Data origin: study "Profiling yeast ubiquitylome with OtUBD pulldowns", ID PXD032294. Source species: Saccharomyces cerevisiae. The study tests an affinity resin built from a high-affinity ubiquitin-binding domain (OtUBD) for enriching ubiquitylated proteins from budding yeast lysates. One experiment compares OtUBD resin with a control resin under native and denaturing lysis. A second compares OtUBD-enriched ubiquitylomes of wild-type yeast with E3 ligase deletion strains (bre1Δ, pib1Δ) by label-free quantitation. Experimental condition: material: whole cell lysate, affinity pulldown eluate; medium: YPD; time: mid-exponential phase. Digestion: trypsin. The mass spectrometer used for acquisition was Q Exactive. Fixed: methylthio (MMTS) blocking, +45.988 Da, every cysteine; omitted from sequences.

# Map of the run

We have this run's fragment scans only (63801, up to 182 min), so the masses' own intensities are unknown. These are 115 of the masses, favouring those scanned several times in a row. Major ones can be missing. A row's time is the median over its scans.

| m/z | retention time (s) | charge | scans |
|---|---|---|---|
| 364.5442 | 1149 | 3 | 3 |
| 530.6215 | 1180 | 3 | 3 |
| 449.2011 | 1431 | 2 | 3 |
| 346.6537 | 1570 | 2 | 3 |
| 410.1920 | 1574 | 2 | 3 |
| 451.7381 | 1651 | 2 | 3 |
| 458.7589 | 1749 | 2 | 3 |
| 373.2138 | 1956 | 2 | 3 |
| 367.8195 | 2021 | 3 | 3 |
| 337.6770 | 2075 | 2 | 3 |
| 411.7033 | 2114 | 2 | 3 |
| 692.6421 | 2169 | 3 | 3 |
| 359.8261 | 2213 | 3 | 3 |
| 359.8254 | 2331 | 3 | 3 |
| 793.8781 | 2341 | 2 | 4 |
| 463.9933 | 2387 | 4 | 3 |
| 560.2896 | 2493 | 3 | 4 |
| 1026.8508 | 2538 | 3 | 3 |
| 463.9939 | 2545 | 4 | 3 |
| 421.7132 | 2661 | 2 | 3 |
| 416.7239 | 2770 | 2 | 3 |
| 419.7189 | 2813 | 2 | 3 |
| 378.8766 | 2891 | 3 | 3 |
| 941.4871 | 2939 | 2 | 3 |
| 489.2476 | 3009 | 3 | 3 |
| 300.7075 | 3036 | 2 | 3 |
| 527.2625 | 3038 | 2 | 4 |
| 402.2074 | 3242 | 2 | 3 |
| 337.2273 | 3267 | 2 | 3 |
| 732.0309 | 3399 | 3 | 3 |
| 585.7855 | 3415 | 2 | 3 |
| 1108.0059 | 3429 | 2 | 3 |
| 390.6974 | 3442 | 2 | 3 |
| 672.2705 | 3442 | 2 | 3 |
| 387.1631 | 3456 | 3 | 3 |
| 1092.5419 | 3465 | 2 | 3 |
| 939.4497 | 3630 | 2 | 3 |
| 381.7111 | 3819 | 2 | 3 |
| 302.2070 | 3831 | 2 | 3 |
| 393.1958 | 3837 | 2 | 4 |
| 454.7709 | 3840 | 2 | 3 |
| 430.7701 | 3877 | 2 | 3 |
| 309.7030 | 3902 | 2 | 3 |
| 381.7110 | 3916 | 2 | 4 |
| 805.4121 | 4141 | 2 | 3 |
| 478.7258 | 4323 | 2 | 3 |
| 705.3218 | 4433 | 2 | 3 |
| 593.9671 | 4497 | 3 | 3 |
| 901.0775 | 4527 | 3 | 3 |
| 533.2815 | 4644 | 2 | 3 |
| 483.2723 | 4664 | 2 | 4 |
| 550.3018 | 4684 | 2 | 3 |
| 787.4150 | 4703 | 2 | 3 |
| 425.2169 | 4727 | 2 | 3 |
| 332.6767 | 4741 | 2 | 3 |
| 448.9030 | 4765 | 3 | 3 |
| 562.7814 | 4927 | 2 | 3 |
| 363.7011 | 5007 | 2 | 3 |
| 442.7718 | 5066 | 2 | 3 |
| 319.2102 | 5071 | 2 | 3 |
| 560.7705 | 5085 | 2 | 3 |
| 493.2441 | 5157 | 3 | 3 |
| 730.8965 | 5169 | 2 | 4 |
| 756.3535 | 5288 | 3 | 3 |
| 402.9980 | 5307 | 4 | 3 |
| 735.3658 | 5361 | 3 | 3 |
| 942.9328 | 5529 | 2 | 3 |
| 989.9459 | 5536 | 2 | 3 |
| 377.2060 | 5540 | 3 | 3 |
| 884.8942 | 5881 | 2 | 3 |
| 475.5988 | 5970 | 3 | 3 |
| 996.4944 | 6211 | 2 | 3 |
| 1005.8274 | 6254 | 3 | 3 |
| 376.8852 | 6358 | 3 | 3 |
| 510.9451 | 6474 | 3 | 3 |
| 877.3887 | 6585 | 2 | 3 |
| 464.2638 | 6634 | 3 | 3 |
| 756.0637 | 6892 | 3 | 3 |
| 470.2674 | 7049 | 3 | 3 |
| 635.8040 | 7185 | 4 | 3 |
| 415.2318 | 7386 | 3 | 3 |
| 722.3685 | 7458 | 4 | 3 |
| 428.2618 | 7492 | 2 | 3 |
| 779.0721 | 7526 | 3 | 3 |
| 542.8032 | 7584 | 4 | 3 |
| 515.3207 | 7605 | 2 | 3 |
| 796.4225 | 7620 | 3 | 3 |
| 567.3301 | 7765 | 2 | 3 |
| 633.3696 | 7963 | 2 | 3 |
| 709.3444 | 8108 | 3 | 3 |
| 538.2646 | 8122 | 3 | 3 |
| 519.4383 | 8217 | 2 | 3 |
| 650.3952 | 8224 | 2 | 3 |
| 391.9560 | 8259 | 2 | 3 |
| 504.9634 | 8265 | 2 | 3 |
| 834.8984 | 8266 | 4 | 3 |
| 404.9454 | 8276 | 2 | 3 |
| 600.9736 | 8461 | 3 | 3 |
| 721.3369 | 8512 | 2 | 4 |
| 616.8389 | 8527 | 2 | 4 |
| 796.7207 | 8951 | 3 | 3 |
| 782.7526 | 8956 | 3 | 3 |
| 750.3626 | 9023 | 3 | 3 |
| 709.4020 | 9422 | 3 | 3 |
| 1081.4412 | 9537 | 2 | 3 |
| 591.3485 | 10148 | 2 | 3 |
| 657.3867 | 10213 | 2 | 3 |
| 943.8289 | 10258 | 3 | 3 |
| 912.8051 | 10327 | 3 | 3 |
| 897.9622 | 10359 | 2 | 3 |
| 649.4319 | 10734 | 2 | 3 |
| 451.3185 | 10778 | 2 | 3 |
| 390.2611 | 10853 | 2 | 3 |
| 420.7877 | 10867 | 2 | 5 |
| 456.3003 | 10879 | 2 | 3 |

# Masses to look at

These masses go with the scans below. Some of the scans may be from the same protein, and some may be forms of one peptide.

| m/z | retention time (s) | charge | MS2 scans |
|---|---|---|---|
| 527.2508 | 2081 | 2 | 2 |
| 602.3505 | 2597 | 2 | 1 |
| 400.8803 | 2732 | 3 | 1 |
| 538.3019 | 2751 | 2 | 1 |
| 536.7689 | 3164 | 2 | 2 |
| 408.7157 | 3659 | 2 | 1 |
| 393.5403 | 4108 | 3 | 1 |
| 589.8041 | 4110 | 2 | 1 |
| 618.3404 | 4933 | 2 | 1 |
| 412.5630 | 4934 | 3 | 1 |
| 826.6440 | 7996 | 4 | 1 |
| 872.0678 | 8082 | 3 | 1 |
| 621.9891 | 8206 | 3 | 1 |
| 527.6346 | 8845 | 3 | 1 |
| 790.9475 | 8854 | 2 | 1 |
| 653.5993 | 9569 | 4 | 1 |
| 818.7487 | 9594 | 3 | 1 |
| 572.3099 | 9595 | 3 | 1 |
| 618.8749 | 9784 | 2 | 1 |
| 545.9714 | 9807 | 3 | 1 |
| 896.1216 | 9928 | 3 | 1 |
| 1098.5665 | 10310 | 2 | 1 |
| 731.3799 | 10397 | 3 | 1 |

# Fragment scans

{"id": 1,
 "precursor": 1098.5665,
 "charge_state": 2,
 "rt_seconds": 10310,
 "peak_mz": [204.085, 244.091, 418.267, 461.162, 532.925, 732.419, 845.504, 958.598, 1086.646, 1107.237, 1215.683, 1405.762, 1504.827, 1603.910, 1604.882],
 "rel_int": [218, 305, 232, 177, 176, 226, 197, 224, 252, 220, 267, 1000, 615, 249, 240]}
ID: NEDSFVVW[+3.9949]EQIINSLSALK
P(correct): 90%
Source protein: Alanine/arginine aminopeptidase (AAP1, P37898)
Identified fragments: 1405.762 -> y12; 1504.827 -> y13; 244.091 -> b2; 1215.683 -> y11; 1086.646 -> y10; 1603.910 -> y14; 418.267 -> y4; 732.419 -> y7; 958.598 -> y9; 845.504 -> y8

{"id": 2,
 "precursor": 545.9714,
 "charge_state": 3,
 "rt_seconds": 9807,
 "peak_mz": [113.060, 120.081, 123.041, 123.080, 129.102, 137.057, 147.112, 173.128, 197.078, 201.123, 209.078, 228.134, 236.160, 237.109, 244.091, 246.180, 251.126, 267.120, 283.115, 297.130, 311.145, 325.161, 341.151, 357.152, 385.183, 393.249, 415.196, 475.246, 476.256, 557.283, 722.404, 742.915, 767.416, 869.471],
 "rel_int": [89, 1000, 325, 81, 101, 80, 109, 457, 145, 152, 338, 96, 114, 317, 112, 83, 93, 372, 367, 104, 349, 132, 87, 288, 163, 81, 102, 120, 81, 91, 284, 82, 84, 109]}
ID: SLLNEPLFSEIFVK
P(correct): 99%
Source protein: rDNA transcriptional regulator POL5 (POL5, P39985)
Identified fragments: 120.081 -> imm(F); 173.128 -> a2; 722.404 -> y6; 201.123 -> b2; 869.471 -> y7; 147.112 -> y1; 129.102 -> y1-H2O; 557.283 -> b5; 767.416 -> b7; 246.180 -> y2; 393.249 -> y3

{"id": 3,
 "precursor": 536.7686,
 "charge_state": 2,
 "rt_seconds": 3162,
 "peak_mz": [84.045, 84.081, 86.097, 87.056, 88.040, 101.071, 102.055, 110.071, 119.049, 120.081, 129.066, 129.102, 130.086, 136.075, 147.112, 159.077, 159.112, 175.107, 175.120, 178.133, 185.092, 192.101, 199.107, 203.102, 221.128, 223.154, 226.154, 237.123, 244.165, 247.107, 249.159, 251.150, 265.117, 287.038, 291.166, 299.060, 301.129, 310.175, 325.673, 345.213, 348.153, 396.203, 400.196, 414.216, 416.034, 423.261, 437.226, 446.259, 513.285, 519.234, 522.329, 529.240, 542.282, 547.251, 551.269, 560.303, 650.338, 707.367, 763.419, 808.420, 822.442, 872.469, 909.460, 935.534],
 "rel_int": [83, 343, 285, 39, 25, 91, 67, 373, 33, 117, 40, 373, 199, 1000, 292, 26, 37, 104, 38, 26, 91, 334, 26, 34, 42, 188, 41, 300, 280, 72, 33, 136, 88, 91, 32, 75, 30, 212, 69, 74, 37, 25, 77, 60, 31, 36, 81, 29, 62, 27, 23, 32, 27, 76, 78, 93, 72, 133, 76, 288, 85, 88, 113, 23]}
ID: YTTFNTTPK
P(correct): 99%
Source protein: Alanine/arginine aminopeptidase (AAP1, P37898)
Identified fragments: 136.075 -> imm(Y); 129.102 -> y1-H2O; 84.081 -> imm(K-NH3); 237.123 -> a2; 147.112 -> y1; 808.420 -> y7; 244.165 -> y2; 130.086 -> y1-NH3; 707.367 -> y6; 120.081 -> imm(F); 909.460 -> y8; 175.107 -> int TT-CO; 560.303 -> y5; 185.092 -> int TT-H2O; 265.117 -> b2; 345.213 -> y3; 247.107 -> b2-H2O; 226.154 -> y2-H2O; 87.056 -> imm(N); 348.153 -> b3-H2O; 203.102 -> int TT; 446.259 -> y4; 199.107 -> int TP; 396.203 -> y7-NH3^2+

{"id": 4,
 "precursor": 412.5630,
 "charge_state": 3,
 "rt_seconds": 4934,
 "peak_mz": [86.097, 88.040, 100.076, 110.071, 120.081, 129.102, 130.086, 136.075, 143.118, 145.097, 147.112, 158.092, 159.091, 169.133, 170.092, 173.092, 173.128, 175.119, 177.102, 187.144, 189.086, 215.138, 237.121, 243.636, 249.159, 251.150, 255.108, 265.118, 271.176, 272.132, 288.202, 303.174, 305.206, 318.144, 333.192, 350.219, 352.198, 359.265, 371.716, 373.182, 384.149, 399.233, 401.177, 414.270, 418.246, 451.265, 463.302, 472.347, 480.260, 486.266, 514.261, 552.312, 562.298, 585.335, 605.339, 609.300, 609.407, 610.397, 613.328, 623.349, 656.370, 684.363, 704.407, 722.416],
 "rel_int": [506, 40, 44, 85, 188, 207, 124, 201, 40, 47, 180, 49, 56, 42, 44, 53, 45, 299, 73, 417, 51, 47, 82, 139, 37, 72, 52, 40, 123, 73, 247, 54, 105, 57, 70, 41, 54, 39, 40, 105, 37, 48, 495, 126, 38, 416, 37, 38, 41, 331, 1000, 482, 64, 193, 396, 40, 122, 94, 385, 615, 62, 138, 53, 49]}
ID: DREIVATYLR
P(correct): 99%
Source protein: Alanine/arginine aminopeptidase (AAP1, P37898)
Identified fragments: 514.261 -> b4; 623.349 -> y5; 86.097 -> imm(L/I); 401.177 -> b3; 552.312 -> y4; 451.265 -> y3; 605.339 -> y5-H2O; 613.328 -> b5; 486.266 -> a4; 175.119 -> y1; 288.202 -> y2; 136.075 -> imm(Y); 585.335 -> a5; 684.363 -> b6; 271.176 -> y2-NH3; 373.182 -> a3; 237.121 -> int TY-CO; 272.132 -> b2; 656.370 -> a6; 303.174 -> y5-H2O^2+; 704.407 -> y6-H2O; 173.092 -> int AT; 255.108 -> b2-NH3; 722.416 -> y6; 158.092 -> y1-NH3; 399.233 -> int REI; 145.097 -> int AT-CO; 265.118 -> int TY; 88.040 -> a1; 384.149 -> b3-NH3

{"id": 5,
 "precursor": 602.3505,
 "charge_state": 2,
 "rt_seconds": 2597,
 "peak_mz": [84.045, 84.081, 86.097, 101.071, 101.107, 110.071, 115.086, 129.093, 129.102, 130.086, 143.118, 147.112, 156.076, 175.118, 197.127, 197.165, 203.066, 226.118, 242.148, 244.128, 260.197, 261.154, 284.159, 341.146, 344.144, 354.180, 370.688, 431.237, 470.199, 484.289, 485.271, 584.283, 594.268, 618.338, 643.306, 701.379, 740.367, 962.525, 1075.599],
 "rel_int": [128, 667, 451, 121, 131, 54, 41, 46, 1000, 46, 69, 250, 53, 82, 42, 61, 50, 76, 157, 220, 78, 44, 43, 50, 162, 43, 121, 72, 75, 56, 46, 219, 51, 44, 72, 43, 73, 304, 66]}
ID: KISSAVDKLDK
P(correct): 99%
Source protein: Histidine--tRNA ligase, mitochondrial (HTS1, P07263)
Identified fragments: 129.102 -> y1-H2O; 84.081 -> imm(K-NH3); 86.097 -> imm(L/I); 962.525 -> y9; 147.112 -> y1; 244.128 -> y2-H2O; 101.107 -> a1; 1075.599 -> y10; 130.086 -> y1-NH3; 618.338 -> y5; 701.379 -> b7

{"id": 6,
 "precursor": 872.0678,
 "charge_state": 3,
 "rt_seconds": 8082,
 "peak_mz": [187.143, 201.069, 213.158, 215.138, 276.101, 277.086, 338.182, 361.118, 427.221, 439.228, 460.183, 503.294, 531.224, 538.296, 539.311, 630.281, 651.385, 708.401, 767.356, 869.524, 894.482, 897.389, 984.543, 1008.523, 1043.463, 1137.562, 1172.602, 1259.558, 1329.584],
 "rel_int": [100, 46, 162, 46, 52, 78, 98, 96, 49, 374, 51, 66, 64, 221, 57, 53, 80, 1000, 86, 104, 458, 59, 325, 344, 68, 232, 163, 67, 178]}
ID: no confident match

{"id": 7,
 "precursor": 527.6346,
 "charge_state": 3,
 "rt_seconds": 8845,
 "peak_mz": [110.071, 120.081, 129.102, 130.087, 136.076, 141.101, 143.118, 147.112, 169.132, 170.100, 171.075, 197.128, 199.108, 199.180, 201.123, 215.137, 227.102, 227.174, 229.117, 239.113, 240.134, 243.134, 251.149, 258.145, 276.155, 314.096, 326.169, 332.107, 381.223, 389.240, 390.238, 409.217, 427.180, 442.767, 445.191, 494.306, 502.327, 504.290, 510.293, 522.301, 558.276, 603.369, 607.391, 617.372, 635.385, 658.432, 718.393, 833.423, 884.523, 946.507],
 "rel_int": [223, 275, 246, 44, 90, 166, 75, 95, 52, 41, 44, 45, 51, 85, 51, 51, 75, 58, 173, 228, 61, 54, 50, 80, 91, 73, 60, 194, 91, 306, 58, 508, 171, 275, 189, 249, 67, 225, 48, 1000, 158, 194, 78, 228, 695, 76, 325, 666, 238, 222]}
ID: HTGLLLLDDTILEK
P(correct): 99%
Source protein: Prephenate dehydrogenase [NADP(+)] (TYR1, P20049)
Identified fragments: 522.301 -> b5; 635.385 -> b6; 833.423 -> y7; 409.217 -> b4; 718.393 -> y6; 389.240 -> y3; 494.306 -> a5; 129.102 -> y1-H2O; 617.372 -> b6-H2O; 239.113 -> b2; 504.290 -> b5-H2O; 110.071 -> imm(H); 946.507 -> y8; 332.107 -> int DDT; 603.369 -> y5; 445.191 -> int LDDT; 229.117 -> int LD; 147.112 -> y1; 276.155 -> y2; 381.223 -> a4; 199.180 -> int LL-CO; 258.145 -> y2-H2O; 607.391 -> a6; 314.096 -> int DDT-H2O; 502.327 -> y4; 227.174 -> int LL; 243.134 -> int LE; 201.123 -> int LD-CO; 215.137 -> int TI; 197.128 -> int TI-H2O; 130.087 -> y1-NH3

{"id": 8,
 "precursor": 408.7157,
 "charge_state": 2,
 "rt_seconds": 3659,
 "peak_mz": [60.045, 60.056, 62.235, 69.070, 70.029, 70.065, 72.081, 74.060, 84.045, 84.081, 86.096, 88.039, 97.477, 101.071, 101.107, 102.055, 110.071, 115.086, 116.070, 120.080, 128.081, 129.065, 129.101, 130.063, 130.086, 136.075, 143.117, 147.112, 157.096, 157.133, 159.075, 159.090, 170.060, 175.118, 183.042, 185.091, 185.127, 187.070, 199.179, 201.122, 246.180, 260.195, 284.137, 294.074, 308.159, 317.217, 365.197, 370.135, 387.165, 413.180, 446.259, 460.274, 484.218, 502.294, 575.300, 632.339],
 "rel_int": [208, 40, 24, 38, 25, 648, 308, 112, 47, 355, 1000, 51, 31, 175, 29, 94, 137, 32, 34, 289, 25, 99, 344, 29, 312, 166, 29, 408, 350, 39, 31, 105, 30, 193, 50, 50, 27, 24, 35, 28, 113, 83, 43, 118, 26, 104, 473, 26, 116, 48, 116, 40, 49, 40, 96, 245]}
ID: SPWEAVK
P(correct): 99%
Source protein: Histidine--tRNA ligase, mitochondrial (HTS1, P07263)
Identified fragments: 70.065 -> imm(P); 365.197 -> y6^2+; 147.112 -> y1; 84.081 -> imm(K-NH3); 157.096 -> a2; 129.101 -> y1-H2O; 130.086 -> y1-NH3; 72.081 -> imm(V); 632.339 -> y5; 60.045 -> a1; 446.259 -> y4; 387.165 -> int WEA; 246.180 -> y2; 159.090 -> imm(W); 317.217 -> y3; 102.055 -> imm(E); 185.091 -> b2; 484.218 -> int PWEA; 413.180 -> int PWE; 84.045 -> imm(E-H2O); 284.137 -> int PW; 101.107 -> imm(K); 308.159 -> y5-NH3^2+

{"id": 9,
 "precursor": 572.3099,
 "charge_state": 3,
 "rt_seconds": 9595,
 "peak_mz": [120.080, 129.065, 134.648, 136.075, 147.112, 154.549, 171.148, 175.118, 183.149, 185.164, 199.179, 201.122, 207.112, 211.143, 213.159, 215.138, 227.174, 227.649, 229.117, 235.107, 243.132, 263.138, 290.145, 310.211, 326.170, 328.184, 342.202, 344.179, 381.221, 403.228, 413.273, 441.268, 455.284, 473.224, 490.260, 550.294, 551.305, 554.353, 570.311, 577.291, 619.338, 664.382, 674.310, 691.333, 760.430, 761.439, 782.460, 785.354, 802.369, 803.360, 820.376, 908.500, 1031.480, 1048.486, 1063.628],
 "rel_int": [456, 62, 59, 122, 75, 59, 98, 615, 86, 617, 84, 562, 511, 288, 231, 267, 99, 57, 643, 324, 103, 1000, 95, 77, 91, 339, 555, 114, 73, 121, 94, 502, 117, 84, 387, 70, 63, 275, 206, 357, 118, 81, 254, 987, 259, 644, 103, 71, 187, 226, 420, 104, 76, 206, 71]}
ID: VIDLLLDIENSSLDR
P(correct): 99%
Source protein: Alanine/arginine aminopeptidase (AAP1, P37898)
Identified fragments: 691.333 -> y6; 229.117 -> int ID; 185.164 -> a2; 175.118 -> y1; 201.122 -> int SL; 342.202 -> int IDL; 441.268 -> b4; 820.376 -> y7; 490.260 -> y4; 577.291 -> y5; 328.184 -> b3; 554.353 -> b5; 215.138 -> int IE-CO; 674.310 -> y6-NH3; 213.159 -> b2; 1048.486 -> y9; 802.369 -> y7-H2O; 403.228 -> y3; 455.284 -> int IDLL; 243.132 -> int IE; 782.460 -> b7; 227.174 -> int LL; 290.145 -> y2; 413.273 -> a4; 199.179 -> int LL-CO

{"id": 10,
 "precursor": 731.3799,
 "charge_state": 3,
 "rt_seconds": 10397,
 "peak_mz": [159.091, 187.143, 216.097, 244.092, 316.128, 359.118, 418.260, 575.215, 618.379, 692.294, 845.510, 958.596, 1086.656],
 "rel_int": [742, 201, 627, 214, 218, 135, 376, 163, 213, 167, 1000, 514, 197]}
Against scan 1, the neutral mass is about 4.00 Da lighter. Shared peaks include scan 1's b2, y4, y8, y9 and y10.
ID: NEDSFVVWEQIINSLSALK
P(correct): 90%
Source protein: Alanine/arginine aminopeptidase (AAP1, P37898)
Identified fragments: 845.510 -> y8; 159.091 -> imm(W); 216.097 -> a2; 958.596 -> y9; 418.260 -> y4; 316.128 -> int WE; 244.092 -> b2; 618.379 -> y6; 1086.656 -> y10; 692.294 -> b6; 575.215 -> b5-H2O; 359.118 -> b3

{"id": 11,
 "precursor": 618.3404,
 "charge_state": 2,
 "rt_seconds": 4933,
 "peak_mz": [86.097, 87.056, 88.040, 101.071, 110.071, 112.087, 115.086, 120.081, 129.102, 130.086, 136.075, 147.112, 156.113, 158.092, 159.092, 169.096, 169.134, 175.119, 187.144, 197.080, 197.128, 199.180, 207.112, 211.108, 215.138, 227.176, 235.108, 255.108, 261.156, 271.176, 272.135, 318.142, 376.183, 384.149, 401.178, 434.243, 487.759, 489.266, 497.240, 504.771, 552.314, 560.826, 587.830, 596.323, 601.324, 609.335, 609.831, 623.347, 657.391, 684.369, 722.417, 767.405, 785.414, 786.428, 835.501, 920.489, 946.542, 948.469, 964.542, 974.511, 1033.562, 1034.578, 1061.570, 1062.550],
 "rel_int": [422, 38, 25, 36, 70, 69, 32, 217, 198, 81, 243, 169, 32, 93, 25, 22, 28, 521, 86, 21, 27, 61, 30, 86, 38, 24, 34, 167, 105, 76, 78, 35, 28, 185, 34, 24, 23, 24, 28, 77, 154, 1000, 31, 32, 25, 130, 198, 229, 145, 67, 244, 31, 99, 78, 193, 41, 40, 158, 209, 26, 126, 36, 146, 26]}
The same neutral mass as scan 4, in a different charge state and at about the same time. Recurring here: scan 4's b2, b3, b6, y1, y4, y5 and y6.
ID: DREIVATYLR
P(correct): 99%
Source protein: Alanine/arginine aminopeptidase (AAP1, P37898)
Identified fragments: 560.826 -> y9^2+; 175.119 -> y1; 86.097 -> imm(L/I); 722.417 -> y6; 136.075 -> imm(Y); 623.347 -> y5; 964.542 -> y8; 609.831 -> parent-NH3^2+; 835.501 -> y7; 384.149 -> b3-NH3; 255.108 -> b2-NH3; 948.469 -> b8; 552.314 -> y4; 1061.570 -> b9; 609.335 -> parent-H2O^2+; 1033.562 -> a9; 785.414 -> b7; 158.092 -> y1-NH3; 272.135 -> b2; 271.176 -> y2-NH3; 112.087 -> imm(R-NH3); 684.369 -> b6; 946.542 -> y8-H2O; 401.178 -> b3; 767.405 -> b7-H2O; 497.240 -> b4-NH3; 88.040 -> a1; 434.243 -> y3-NH3

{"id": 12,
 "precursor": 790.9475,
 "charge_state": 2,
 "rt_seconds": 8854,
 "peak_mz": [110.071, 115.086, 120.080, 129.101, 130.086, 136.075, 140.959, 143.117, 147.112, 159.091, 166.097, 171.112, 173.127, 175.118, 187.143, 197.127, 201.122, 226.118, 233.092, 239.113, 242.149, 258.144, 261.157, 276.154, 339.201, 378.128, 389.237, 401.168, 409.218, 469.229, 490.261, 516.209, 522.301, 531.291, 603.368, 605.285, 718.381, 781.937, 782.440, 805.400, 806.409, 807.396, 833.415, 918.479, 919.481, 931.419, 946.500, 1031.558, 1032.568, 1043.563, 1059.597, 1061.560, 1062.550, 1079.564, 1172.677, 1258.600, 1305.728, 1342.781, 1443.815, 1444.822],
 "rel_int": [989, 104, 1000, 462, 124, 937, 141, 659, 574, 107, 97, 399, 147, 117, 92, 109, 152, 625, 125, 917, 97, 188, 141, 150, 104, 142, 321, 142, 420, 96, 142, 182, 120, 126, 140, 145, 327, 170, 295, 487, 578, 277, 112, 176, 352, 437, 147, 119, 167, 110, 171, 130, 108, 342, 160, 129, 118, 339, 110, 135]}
The same neutral mass as scan 7, in a different charge state and at about the same time. Shared peaks include scan 7's b5, y1, y2, y3, y5, y6, y7 and y8.
ID: HTGLLLLDDTILEK
P(correct): 99%
Source protein: Prephenate dehydrogenase [NADP(+)] (TYR1, P20049)
Identified fragments: 110.071 -> imm(H); 239.113 -> b2; 147.112 -> y1; 129.101 -> y1-H2O; 409.218 -> b4; 1079.564 -> b10; 1342.781 -> y12; 718.381 -> y6; 389.237 -> y3; 782.440 -> parent-NH3^2+; 258.144 -> y2-H2O; 1059.597 -> y9; 781.937 -> parent-H2O^2+; 1172.677 -> y10; 276.154 -> y2; 946.500 -> y8; 603.368 -> y5; 1444.822 -> y13 M+1; 1061.560 -> b10-H2O; 531.291 -> b10-H2O^2+; 130.086 -> y1-NH3; 522.301 -> b5; 1305.728 -> b12; 833.415 -> y7; 1443.815 -> y13

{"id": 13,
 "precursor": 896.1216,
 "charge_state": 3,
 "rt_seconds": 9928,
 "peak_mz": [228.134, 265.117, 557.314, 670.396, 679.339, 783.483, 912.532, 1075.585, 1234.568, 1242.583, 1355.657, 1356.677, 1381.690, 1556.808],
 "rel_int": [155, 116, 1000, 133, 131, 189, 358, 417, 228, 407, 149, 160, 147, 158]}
ID: RFEQTQEDSLYTIYELLPVWR
P(correct): 90%
Source protein: Peroxisomal biogenesis factor 3 (PEX3, P28795)
Identified fragments: 557.314 -> y4; 1075.585 -> y8; 912.532 -> y7; 1234.568 -> b10; 783.483 -> y6; 670.396 -> y5; 265.117 -> int YT

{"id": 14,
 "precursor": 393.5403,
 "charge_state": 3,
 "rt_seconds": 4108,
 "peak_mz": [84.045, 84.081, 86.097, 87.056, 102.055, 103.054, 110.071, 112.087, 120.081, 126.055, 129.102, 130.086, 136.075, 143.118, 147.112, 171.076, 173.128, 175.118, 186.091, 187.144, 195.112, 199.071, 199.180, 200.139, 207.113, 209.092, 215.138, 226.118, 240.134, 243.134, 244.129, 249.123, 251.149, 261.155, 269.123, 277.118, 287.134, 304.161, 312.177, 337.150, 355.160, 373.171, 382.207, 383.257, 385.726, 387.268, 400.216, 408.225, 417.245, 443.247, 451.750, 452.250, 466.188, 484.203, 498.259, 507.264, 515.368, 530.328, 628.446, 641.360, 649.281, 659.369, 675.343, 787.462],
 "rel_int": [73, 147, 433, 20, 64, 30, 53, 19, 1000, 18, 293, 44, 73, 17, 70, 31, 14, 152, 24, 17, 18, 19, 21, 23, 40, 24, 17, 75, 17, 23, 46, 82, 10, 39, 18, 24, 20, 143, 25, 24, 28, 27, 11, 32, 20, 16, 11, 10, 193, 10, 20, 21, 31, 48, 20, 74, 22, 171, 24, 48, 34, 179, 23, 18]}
ID: FEDKELLER
P(correct): 99%
Source protein: Alanine/arginine aminopeptidase (AAP1, P37898)
Identified fragments: 120.081 -> imm(F); 86.097 -> imm(L/I); 417.245 -> y3; 659.369 -> y5; 530.328 -> y4; 175.118 -> y1; 84.081 -> imm(K-NH3); 304.161 -> y2; 249.123 -> a2; 507.264 -> y8-H2O^2+; 84.045 -> imm(E-H2O); 102.055 -> imm(E); 641.360 -> y5-H2O; 244.129 -> int DK; 649.281 -> b5; 373.171 -> b6-NH3^2+; 277.118 -> b2; 243.134 -> int EL; 452.250 -> y7^2+ M+1; 287.134 -> y2-NH3; 451.750 -> y7^2+; 385.726 -> y6-NH3^2+; 112.087 -> imm(R-NH3); 787.462 -> y6; 215.138 -> int EL-CO; 400.216 -> y3-NH3

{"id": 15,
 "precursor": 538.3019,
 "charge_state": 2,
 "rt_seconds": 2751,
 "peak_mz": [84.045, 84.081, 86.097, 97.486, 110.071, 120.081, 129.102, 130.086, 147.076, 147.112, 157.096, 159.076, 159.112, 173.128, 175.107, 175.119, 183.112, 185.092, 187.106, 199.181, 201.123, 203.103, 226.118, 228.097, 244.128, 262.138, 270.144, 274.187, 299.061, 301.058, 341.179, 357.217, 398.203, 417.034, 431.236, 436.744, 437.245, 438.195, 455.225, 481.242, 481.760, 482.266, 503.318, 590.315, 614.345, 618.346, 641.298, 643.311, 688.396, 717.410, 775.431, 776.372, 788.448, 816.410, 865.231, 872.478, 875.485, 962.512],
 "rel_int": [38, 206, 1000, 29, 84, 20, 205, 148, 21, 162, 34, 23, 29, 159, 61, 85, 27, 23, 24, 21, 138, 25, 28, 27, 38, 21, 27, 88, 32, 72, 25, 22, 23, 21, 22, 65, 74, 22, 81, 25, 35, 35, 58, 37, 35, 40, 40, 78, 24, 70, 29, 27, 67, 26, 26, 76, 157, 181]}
Against scan 5, this peptide measures about 128.10 Da lighter. The peaks in common include scan 5's y1, y5 and y9.
ID: ISSAVDKLDK
P(correct): 99%
Source protein: Histidine--tRNA ligase, mitochondrial (HTS1, P07263)
Identified fragments: 86.097 -> imm(L/I); 84.081 -> imm(K-NH3); 129.102 -> y1-H2O; 962.512 -> y9; 147.112 -> y1; 173.128 -> a2; 875.485 -> y8; 130.086 -> y1-NH3; 201.123 -> b2; 717.410 -> y6; 788.448 -> y7; 503.318 -> y4; 618.346 -> y5; 244.128 -> y2-H2O; 481.760 -> y9^2+; 482.266 -> y9^2+ M+1; 183.112 -> b2-H2O; 270.144 -> b3-H2O; 341.179 -> b4-H2O; 159.076 -> int SA; 357.217 -> y3-H2O; 262.138 -> y2

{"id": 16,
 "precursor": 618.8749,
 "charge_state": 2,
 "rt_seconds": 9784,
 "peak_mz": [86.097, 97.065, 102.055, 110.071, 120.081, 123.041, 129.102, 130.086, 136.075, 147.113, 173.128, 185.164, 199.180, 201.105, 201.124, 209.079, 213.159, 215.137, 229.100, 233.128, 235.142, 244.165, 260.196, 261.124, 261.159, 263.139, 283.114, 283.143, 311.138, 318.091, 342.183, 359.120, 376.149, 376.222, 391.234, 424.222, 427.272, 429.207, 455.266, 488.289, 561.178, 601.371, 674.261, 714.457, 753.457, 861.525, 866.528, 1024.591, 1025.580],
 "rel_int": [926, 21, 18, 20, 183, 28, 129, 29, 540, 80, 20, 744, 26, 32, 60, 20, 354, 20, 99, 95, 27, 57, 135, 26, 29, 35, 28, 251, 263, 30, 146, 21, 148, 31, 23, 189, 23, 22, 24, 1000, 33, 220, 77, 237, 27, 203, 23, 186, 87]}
ID: LVYFIIPMLK
P(correct): 99%
Source protein: rDNA transcriptional regulator POL5 (POL5, P39985)
Identified fragments: 488.289 -> y4; 86.097 -> imm(L/I); 185.164 -> a2; 136.075 -> imm(Y); 213.159 -> b2; 311.138 -> int YF; 283.143 -> int YF-CO; 714.457 -> y6; 601.371 -> y5; 861.525 -> y7; 424.222 -> int YFI; 1024.591 -> y8; 120.081 -> imm(F); 342.183 -> int IPM; 260.196 -> y2; 129.102 -> y1-H2O; 229.100 -> int PM; 147.113 -> y1; 263.139 -> int VY; 201.105 -> int PM-CO; 376.222 -> b3; 261.159 -> int FI; 130.086 -> y1-NH3; 235.142 -> int VY-CO; 455.266 -> int IIPM; 391.234 -> y3

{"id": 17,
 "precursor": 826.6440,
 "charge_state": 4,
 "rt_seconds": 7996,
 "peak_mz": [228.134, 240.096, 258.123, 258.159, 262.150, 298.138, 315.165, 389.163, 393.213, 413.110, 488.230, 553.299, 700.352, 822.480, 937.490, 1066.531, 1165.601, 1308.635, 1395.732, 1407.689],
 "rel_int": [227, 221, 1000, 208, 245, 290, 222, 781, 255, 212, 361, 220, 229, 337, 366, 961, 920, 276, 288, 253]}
ID: not identified

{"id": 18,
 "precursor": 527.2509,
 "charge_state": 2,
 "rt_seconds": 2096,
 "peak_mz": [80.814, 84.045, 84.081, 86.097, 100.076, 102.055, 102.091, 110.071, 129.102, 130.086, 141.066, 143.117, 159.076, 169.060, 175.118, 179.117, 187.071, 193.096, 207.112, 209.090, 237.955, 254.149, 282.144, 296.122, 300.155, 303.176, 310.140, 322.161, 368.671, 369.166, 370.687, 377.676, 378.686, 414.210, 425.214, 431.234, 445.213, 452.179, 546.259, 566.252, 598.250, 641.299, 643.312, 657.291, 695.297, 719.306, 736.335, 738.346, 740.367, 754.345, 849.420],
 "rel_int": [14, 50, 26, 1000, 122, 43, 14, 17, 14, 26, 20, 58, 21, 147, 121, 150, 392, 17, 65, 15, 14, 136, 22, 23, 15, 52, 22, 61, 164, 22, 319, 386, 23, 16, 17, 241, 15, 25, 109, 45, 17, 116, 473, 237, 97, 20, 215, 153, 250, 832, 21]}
ID: not identified

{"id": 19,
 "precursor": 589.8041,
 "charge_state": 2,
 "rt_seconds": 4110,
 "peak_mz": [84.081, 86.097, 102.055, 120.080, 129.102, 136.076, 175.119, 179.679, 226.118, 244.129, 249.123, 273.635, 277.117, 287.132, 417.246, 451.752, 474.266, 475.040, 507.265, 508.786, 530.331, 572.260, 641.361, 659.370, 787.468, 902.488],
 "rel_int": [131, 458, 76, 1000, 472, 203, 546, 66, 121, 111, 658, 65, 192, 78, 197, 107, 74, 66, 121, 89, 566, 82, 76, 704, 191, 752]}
The same neutral mass as scan 14, in a different charge state and at about the same time. Recurring here: that scan's b2, y1, y3, y4, y5, y6 and y7^2+.
ID: FEDKELLER
P(correct): 99%
Source protein: Alanine/arginine aminopeptidase (AAP1, P37898)
Identified fragments: 120.080 -> imm(F); 902.488 -> y7; 659.370 -> y5; 249.123 -> a2; 530.331 -> y4; 175.119 -> y1; 86.097 -> imm(L/I); 417.246 -> y3; 277.117 -> b2; 787.468 -> y6; 84.081 -> imm(K-NH3); 507.265 -> y8-H2O^2+; 244.129 -> int DK; 451.752 -> y7^2+; 287.132 -> y2-NH3; 641.361 -> y5-H2O; 102.055 -> imm(E)

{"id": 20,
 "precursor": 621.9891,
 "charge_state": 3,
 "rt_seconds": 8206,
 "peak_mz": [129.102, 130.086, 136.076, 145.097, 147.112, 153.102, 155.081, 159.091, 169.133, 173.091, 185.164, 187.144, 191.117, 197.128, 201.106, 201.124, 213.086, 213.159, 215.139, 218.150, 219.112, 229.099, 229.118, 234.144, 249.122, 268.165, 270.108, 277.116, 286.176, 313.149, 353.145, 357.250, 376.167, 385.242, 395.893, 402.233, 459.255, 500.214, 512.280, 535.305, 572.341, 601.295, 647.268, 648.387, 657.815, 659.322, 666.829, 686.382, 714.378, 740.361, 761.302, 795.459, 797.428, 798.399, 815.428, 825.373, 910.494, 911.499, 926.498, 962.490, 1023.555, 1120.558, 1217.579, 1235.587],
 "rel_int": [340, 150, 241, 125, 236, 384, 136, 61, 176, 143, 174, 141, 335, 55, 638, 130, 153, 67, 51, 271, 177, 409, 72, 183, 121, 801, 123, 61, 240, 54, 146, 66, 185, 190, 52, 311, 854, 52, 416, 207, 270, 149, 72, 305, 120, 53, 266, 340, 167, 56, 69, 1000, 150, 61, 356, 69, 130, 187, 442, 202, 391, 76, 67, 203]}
ID: ATLVFPN[+0.9840]GTFENLGPSAK
P(correct): 98%
Source protein: Alanine/arginine aminopeptidase (AAP1, P37898)
Identified fragments: 459.255 -> y5; 268.165 -> b3-H2O; 815.428 -> y8; 129.102 -> y1-H2O; 686.382 -> y7; 402.233 -> y4; 218.150 -> y2; 572.341 -> y6; 666.829 -> y13^2+; 286.176 -> b3; 147.112 -> y1; 1235.587 -> y12; 962.490 -> y9; 385.242 -> b4; 185.164 -> int LV-CO; 213.086 -> int PN[+0.9840]; 130.086 -> y1-NH3; 173.091 -> b2; 187.144 -> int TL-CO; 155.081 -> b2-H2O; 201.124 -> y2-NH3; 145.097 -> a2; 270.108 -> int PN[+0.9840]G; 249.122 -> int TF; 657.815 -> y13-H2O^2+; 1120.558 -> y11; 647.268 -> int PN[+0.9840]GTFE; 1217.579 -> y12-H2O; 213.159 -> int LV; 357.250 -> a4; 798.399 -> y8-NH3; 277.116 -> int FE; 740.361 -> y14^2+; 197.128 -> int TL-H2O; 313.149 -> int GPSA; 215.139 -> int TL

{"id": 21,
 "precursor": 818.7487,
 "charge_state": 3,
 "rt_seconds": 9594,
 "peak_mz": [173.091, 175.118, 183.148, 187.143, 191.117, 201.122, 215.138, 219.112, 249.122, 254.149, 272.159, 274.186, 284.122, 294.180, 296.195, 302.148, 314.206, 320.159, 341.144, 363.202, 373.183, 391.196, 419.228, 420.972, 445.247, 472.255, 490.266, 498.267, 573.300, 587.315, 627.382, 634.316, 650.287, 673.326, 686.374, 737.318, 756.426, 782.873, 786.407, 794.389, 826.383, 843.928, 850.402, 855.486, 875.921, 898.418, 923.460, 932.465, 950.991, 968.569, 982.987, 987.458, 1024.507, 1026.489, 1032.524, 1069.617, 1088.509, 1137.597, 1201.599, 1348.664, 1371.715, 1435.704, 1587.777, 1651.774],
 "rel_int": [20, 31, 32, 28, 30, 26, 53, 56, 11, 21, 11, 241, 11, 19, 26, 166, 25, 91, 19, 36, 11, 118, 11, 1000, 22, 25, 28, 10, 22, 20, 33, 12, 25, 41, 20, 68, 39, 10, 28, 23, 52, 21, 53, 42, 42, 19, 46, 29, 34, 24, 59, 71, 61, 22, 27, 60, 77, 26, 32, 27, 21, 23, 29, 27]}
ID: ATFAVTLVSESFLTHLSNM[+15.9949]DVR
P(correct): 99%
Source protein: Alanine/arginine aminopeptidase (AAP1, P37898)
Identified fragments: 274.186 -> y2; 302.148 -> b3-H2O; 391.196 -> b4; 320.159 -> b3; 1088.509 -> y9; 987.458 -> y8; 737.318 -> y6; 1024.507 -> b19-H2O^2+; 982.987 -> y17^2+; 219.112 -> int FA; 215.138 -> int TL; 850.402 -> y7; 826.383 -> y14^2+; 923.460 -> y16-H2O^2+; 875.921 -> y15^2+; 673.326 -> y6-CH4SO; 363.202 -> a4; 950.991 -> b18-H2O^2+; 1201.599 -> y10; 175.118 -> y1; 191.117 -> int FA-CO; 1587.777 -> y14-CH4SO; 932.465 -> y16^2+; 786.407 -> y7-CH4SO; 490.266 -> b5; 187.143 -> int TL-CO; 1651.774 -> y14; 1032.524 -> y18^2+; 1348.664 -> y11; 296.195 -> int VTL-H2O; 1137.597 -> y10-CH4SO; 201.122 -> int VT; 650.287 -> y5; 472.255 -> b5-H2O; 314.206 -> int VTL; 1435.704 -> y12; 794.389 -> y14-CH4SO^2+; 573.300 -> b6-H2O; 254.149 -> int AVT-H2O; 843.928 -> y15-CH4SO^2+; 173.091 -> b2; 686.374 -> b7-H2O; 419.228 -> int TFAV; 373.183 -> b4-H2O; 272.159 -> int AVT; 249.122 -> int TF; 782.873 -> y13^2+

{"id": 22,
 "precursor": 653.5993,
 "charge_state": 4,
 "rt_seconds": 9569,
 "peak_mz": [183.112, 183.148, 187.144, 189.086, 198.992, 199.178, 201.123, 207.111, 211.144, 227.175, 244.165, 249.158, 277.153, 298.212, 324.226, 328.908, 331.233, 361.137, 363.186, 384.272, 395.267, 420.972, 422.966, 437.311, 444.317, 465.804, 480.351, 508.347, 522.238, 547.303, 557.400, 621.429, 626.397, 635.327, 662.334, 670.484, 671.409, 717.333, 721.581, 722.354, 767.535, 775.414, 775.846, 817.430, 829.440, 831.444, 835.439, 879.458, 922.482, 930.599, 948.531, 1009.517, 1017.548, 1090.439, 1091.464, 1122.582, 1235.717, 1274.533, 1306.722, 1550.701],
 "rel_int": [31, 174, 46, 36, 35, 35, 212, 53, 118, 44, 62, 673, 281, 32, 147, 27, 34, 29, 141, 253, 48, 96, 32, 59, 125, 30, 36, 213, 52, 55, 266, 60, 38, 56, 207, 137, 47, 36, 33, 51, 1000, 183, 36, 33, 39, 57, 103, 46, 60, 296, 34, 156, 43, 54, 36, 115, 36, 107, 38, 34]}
ID: YLSTGDVKEEEDTTIYPILLALK
P(correct): 90%
Source protein: Alanine/arginine aminopeptidase (AAP1, P37898)
Identified fragments: 767.535 -> y7; 249.158 -> a2; 930.599 -> y8; 277.153 -> b2; 557.400 -> y5; 384.272 -> y7^2+; 508.347 -> int PILLA; 183.148 -> int PI-CO; 324.226 -> int PIL; 670.484 -> y6; 444.317 -> y4; 211.144 -> int PI; 621.429 -> int PILLAL; 437.311 -> int PILL; 227.175 -> int IL; 189.086 -> int ST; 775.846 -> b14-H2O^2+; 199.178 -> int IL-CO; 331.233 -> y3; 298.212 -> int LLA; 465.804 -> y8^2+; 361.137 -> int STGD
Probably mixed in: TVNQAHAILSFIDAISEK [z=3] - 201.123 -> b2; 363.186 -> y3; 547.303 -> y5; 662.334 -> y6; 722.354 -> b7; 775.414 -> y7; 835.439 -> b8; 922.482 -> y8; 1009.517 -> y9; 1306.722 -> y12

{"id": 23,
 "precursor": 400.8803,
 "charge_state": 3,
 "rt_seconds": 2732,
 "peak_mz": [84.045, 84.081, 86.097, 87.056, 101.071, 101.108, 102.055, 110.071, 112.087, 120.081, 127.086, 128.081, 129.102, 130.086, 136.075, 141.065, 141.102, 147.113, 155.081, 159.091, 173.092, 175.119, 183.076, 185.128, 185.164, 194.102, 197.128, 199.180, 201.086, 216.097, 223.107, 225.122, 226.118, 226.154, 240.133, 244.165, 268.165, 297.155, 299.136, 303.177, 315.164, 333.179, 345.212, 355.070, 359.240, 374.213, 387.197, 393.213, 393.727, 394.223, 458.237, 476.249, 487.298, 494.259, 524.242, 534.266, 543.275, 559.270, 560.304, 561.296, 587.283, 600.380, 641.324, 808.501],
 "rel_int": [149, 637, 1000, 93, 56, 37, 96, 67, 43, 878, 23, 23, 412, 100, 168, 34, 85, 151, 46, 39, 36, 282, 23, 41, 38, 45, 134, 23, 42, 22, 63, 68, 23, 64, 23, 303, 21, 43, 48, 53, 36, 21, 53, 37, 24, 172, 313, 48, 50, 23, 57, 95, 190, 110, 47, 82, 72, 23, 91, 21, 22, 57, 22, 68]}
Relative to scan 3, this peptide measures about 128.10 Da heavier. Shared peaks include scan 3's y1, y2, y3 and y5. Shifted by that mass: scan 3's b2 to 393.213 (b3 here).
ID: KYTTFNTTPK
P(correct): 99%
Source protein: Alanine/arginine aminopeptidase (AAP1, P37898)
Identified fragments: 120.081 -> imm(F); 84.081 -> imm(K-NH3); 129.102 -> y1-H2O; 244.165 -> y2; 136.075 -> imm(Y); 147.113 -> y1; 494.259 -> b4; 130.086 -> y1-NH3; 476.249 -> b4-H2O; 87.056 -> imm(N); 560.304 -> y5; 543.275 -> y5-NH3; 226.154 -> y2-H2O; 345.212 -> y3; 393.213 -> b3; 101.108 -> a1; 641.324 -> b5

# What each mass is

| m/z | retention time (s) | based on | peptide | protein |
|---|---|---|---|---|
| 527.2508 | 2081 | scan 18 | unknown | - |
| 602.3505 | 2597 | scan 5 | KISSAVDKLDK | HTS1 |
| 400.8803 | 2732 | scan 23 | KYTTFNTTPK | AAP1 |
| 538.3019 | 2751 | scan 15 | ISSAVDKLDK | HTS1 |
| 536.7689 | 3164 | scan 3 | YTTFNTTPK | AAP1 |
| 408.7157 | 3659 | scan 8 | SPWEAVK | HTS1 |
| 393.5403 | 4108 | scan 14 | FEDKELLER | AAP1 |
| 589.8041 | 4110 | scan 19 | FEDKELLER | AAP1 |
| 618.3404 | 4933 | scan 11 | DREIVATYLR | AAP1 |
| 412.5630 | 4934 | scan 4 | DREIVATYLR | AAP1 |
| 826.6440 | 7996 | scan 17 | unknown | - |
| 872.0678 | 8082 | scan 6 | unknown | - |
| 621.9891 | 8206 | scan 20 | ATLVFPN[+0.9840]GTFENLGPSAK | AAP1 |
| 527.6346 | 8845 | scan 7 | HTGLLLLDDTILEK | TYR1 |
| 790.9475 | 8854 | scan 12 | HTGLLLLDDTILEK | TYR1 |
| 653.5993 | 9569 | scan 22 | YLSTGDVKEEEDTTIYPILLALK | AAP1 |
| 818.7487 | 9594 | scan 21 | ATFAVTLVSESFLTHLSNM[+15.9949]DVR | AAP1 |
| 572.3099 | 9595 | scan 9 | VIDLLLDIENSSLDR | AAP1 |
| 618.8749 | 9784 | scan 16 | LVYFIIPMLK | POL5 |
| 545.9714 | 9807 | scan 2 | SLLNEPLFSEIFVK | POL5 |
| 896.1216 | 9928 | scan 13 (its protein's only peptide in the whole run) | RFEQTQEDSLYTIYELLPVWR | PEX3 (rests on one peptide) |
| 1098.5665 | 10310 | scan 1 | NEDSFVVW[+3.9949]EQIINSLSALK | AAP1 |
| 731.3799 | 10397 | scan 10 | NEDSFVVWEQIINSLSALK | AAP1 |

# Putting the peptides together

- Scans 1, 3, 4, 9, 10, 11, 14, 19, 20, 21, 22 and 23: 9 peptides of Alanine/arginine aminopeptidase (AAP1, P37898). These scans cover residues 77-94, 150-171, 180-189, 276-290, 470-492, 582-600, 726-734 and 841-850 of its 856 residues.
- Scans 2 and 16: 2 peptides of rDNA transcriptional regulator POL5 (POL5, P39985). These scans cover residues 133-146 and 884-893 of its 1022 residues.
- Scans 5, 8 and 15: 3 peptides of Histidine--tRNA ligase, mitochondrial (HTS1, P07263). These scans cover residues 232-249 of its 546 residues.